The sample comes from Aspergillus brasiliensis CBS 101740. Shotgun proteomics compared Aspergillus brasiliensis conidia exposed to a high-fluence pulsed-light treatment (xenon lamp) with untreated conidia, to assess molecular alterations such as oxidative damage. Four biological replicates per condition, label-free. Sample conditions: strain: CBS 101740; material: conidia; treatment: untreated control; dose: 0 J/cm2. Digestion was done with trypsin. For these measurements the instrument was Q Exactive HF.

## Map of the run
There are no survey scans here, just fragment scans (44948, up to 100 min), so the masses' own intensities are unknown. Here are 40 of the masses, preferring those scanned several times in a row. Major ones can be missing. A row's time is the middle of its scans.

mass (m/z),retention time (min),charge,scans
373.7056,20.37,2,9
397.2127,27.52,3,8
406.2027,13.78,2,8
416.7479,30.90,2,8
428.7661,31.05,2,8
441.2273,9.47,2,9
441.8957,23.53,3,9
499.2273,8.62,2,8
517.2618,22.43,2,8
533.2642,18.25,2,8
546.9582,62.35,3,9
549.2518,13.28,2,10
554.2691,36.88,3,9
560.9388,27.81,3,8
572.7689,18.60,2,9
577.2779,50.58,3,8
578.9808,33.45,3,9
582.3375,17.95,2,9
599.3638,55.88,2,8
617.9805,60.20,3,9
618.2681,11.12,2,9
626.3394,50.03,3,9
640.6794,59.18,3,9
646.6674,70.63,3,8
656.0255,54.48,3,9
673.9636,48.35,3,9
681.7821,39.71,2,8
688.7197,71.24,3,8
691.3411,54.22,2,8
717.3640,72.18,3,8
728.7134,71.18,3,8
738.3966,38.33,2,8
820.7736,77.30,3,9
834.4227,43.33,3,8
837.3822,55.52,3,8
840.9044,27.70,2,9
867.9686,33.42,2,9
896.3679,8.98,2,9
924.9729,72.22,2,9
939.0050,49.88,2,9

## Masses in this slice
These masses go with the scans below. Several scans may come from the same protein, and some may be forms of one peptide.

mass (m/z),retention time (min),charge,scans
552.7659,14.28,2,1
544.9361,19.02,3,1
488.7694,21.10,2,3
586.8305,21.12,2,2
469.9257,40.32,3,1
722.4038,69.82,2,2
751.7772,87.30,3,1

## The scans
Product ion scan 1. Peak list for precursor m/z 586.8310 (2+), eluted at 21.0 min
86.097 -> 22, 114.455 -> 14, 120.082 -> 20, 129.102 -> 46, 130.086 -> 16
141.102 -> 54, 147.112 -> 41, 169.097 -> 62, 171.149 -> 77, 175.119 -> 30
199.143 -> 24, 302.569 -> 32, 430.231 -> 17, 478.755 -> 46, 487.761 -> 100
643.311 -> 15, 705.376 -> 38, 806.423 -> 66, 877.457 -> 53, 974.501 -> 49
Rank 1: VVPATGSESVVK
Conf.: fairly high, 90%
What each peak is: 147.112: y1; 705.376: y7; 806.423: y8; 877.457: y9; 974.501: y10; 487.761: y10++; 199.143: b2; 129.102: y1-H2O; 130.086: y1-NH3; 430.231: y9-H2O++; 478.755: y10-H2O++; 171.149: a2; 141.102: internal-PA-CO; 169.097: internal-PA

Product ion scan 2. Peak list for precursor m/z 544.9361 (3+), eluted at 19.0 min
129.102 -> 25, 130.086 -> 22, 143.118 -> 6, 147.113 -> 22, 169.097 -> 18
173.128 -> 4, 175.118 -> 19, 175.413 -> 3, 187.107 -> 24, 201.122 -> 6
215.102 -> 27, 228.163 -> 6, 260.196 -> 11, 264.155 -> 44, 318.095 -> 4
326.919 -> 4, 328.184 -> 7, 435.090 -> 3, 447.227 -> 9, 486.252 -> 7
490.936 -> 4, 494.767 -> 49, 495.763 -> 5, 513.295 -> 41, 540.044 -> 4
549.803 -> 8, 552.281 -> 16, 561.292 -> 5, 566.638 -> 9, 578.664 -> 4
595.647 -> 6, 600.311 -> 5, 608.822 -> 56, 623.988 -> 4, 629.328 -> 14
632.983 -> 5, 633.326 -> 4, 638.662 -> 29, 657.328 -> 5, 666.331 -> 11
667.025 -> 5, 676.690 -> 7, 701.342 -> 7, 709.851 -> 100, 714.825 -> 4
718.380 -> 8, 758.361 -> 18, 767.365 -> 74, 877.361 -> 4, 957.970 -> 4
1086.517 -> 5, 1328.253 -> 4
Rank 1: VDSDLDNRGTLGSQR
Conf.: high, 99%
What each peak is: 175.118: y1; 447.227: y4; 718.380: y7; 494.767: y9++; 552.281: y10++; 608.822: y11++; 666.331: y12++; 709.851: y13++; 767.365: y14++; 215.102: b2; 486.252: y9-NH3++; 1086.517: y10-NH3; 600.311: y11-NH3++; 657.328: y12-H2O++; 701.342: y13-NH3++; 758.361: y14-H2O++; 187.107: a2

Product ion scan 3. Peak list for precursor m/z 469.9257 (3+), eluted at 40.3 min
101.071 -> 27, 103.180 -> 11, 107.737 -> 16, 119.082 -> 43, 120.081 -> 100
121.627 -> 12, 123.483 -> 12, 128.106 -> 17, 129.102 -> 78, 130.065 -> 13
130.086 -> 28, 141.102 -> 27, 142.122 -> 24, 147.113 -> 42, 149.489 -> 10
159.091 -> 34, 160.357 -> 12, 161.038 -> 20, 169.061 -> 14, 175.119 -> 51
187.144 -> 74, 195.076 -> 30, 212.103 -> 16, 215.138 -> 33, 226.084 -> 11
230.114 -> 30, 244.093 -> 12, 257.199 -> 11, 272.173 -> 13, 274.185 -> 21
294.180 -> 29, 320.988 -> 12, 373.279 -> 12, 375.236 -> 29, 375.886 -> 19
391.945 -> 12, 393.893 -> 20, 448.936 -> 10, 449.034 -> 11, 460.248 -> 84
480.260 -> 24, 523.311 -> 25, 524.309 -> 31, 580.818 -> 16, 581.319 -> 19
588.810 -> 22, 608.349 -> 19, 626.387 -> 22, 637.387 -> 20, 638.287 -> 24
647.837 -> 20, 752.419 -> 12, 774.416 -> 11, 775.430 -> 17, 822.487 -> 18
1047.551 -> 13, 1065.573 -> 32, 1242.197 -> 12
Rank 1: ITQNETIKWFK
Conf.: high, 99%
What each peak is: 147.113: y1; 294.180: y2; 480.260: y3; 608.349: y4; 822.487: y6; 1065.573: y8; 647.837: y10++; 215.138: b2; 129.102: y1-H2O; 130.086: y1-NH3; 1047.551: y8-H2O; 588.810: y9-NH3++; 187.144: a2; 101.071: Imm-Q; 120.081: Imm-F; 159.091: Imm-W

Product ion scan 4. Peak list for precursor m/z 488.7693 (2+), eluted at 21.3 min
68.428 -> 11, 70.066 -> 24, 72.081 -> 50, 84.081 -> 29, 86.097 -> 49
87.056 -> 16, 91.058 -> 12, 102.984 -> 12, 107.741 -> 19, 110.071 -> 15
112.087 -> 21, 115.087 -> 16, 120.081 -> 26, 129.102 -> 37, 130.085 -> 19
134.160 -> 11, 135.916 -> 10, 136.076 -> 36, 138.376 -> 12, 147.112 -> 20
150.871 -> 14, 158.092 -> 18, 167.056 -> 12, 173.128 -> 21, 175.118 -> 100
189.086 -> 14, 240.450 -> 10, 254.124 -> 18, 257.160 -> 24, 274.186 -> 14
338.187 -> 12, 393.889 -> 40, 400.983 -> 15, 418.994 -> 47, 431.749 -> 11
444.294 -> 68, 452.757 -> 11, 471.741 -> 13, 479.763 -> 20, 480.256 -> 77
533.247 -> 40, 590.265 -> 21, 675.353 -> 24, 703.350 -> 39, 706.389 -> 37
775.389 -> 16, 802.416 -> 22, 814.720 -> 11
Rank 1: NRFDGIVR
Conf.: high, 99%
What each peak is: 175.118: y1; 274.186: y2; 444.294: y4; 706.389: y6; 431.749: y7++; 533.247: b4; 590.265: b5; 703.350: b6; 802.416: b7; 158.092: y1-NH3; 257.160: y2-NH3; 254.124: b2-NH3; 87.056: a1; 675.353: a6; 479.763: p-H2O++; 480.256: p-NH3++; 72.081: Imm-V; 86.097: Imm-L/I; 112.087: Imm-R-NH3; 120.081: Imm-F

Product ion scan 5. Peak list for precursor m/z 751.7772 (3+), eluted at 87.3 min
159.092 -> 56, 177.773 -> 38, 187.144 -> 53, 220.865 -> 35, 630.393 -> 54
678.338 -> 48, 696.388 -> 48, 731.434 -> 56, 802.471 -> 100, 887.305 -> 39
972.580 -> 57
Rank 1: TITADVLIIGGGPAGLATALALSR via the M+2 peak
Conf.: low, 60%
Runners-up: something unlisted [low, 40%]
What each peak is: 630.393: y6; 731.434: y7; 802.471: y8; 972.580: y10; 696.388: b7-H2O; 187.144: a2

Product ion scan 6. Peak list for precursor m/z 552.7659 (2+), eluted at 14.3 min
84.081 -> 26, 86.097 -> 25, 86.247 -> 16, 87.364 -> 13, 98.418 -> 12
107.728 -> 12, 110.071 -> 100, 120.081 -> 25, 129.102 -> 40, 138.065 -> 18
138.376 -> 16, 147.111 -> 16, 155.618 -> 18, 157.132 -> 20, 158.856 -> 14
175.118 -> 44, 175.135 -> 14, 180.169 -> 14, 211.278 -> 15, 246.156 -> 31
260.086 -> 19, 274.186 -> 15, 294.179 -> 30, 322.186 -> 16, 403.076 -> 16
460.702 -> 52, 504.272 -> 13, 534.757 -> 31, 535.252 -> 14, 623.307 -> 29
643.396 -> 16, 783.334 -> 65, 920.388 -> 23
Rank 1: ALHC(cam)FTEAR
Conf.: high, 99%
What each peak is: 175.118: y1; 246.156: y2; 623.307: y5; 783.334: y6; 920.388: y7; 460.702: y7++; 322.186: b3; 157.132: a2; 86.097: Imm-L/I; 110.071: Imm-H; 120.081: Imm-F

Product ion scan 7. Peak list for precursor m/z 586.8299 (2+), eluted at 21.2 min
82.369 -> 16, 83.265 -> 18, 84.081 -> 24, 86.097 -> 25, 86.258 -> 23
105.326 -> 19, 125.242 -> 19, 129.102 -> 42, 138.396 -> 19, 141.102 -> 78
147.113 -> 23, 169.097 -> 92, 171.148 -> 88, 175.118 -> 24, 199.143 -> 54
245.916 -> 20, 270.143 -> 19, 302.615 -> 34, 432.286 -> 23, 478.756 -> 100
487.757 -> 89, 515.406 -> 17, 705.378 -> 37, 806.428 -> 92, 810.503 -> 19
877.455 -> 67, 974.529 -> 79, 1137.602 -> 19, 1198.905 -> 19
The same precursor as scan 1 and at about the same time. Recurring here: scan 1's b2, y1, y7, y8, y9 and y10++.
Rank 1: VVPATGSESVVK
Conf.: high, 99%
What each peak is: 147.113: y1; 432.286: y4; 705.378: y7; 806.428: y8; 877.455: y9; 974.529: y10; 487.757: y10++; 199.143: b2; 129.102: y1-H2O; 478.756: y10-H2O++; 171.148: a2; 141.102: internal-PA-CO; 169.097: internal-PA; 270.143: internal-PAT; 84.081: Imm-K-NH3

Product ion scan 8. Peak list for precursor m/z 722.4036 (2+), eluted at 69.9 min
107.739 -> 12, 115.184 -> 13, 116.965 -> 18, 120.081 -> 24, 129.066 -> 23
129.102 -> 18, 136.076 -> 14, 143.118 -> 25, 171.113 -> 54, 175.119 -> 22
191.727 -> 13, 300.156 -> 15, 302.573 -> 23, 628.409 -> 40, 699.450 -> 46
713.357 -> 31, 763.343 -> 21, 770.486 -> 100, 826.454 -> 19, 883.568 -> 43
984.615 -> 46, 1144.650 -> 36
Rank 1: VAEC(cam)TLAAVVLAAR
Conf.: high, 99%
What each peak is: 175.119: y1; 628.409: y6; 699.450: y7; 770.486: y8; 883.568: y9; 984.615: y10; 1144.650: y11; 171.113: b2; 300.156: b3; 143.118: a2

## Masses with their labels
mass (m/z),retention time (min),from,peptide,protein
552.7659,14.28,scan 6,ALHC(cam)FTEAR,Galactokinase (A0A1L9UJQ8)
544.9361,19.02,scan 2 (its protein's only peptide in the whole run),VDSDLDNRGTLGSQR,Cell surface protein (A0A1L9UZV7) (rests on one peptide)
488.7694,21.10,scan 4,NRFDGIVR,60S ribosomal protein L11 (A0A1L9UHX0)
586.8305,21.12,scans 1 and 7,VVPATGSESVVK,Galactokinase (A0A1L9UJQ8)
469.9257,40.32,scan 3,ITQNETIKWFK,60S ribosomal protein L11 (A0A1L9UHX0)
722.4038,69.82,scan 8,VAEC(cam)TLAAVVLAAR,Galactokinase (A0A1L9UJQ8)
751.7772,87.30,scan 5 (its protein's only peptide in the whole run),TITADVLIIGGGPAGLATALALSR via the M+2 peak (uncertain),"FAD/NAD(P)-binding domain-containing protein (A0A1L9U7L1), if the peptide is right (rests on one peptide)"

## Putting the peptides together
- Scans 1, 6, 7 and 8: 3 peptides of Galactokinase (ASPBRDRAFT_125845, A0A1L9UJQ8). These scans cover residues 90-101, 281-294 and 386-394 of its 540 residues.
- Scans 3 and 4: 2 peptides of 60S ribosomal protein L11 (ASPBRDRAFT_126882, A0A1L9UHX0). These scans cover residues 158-176 of its 176 residues.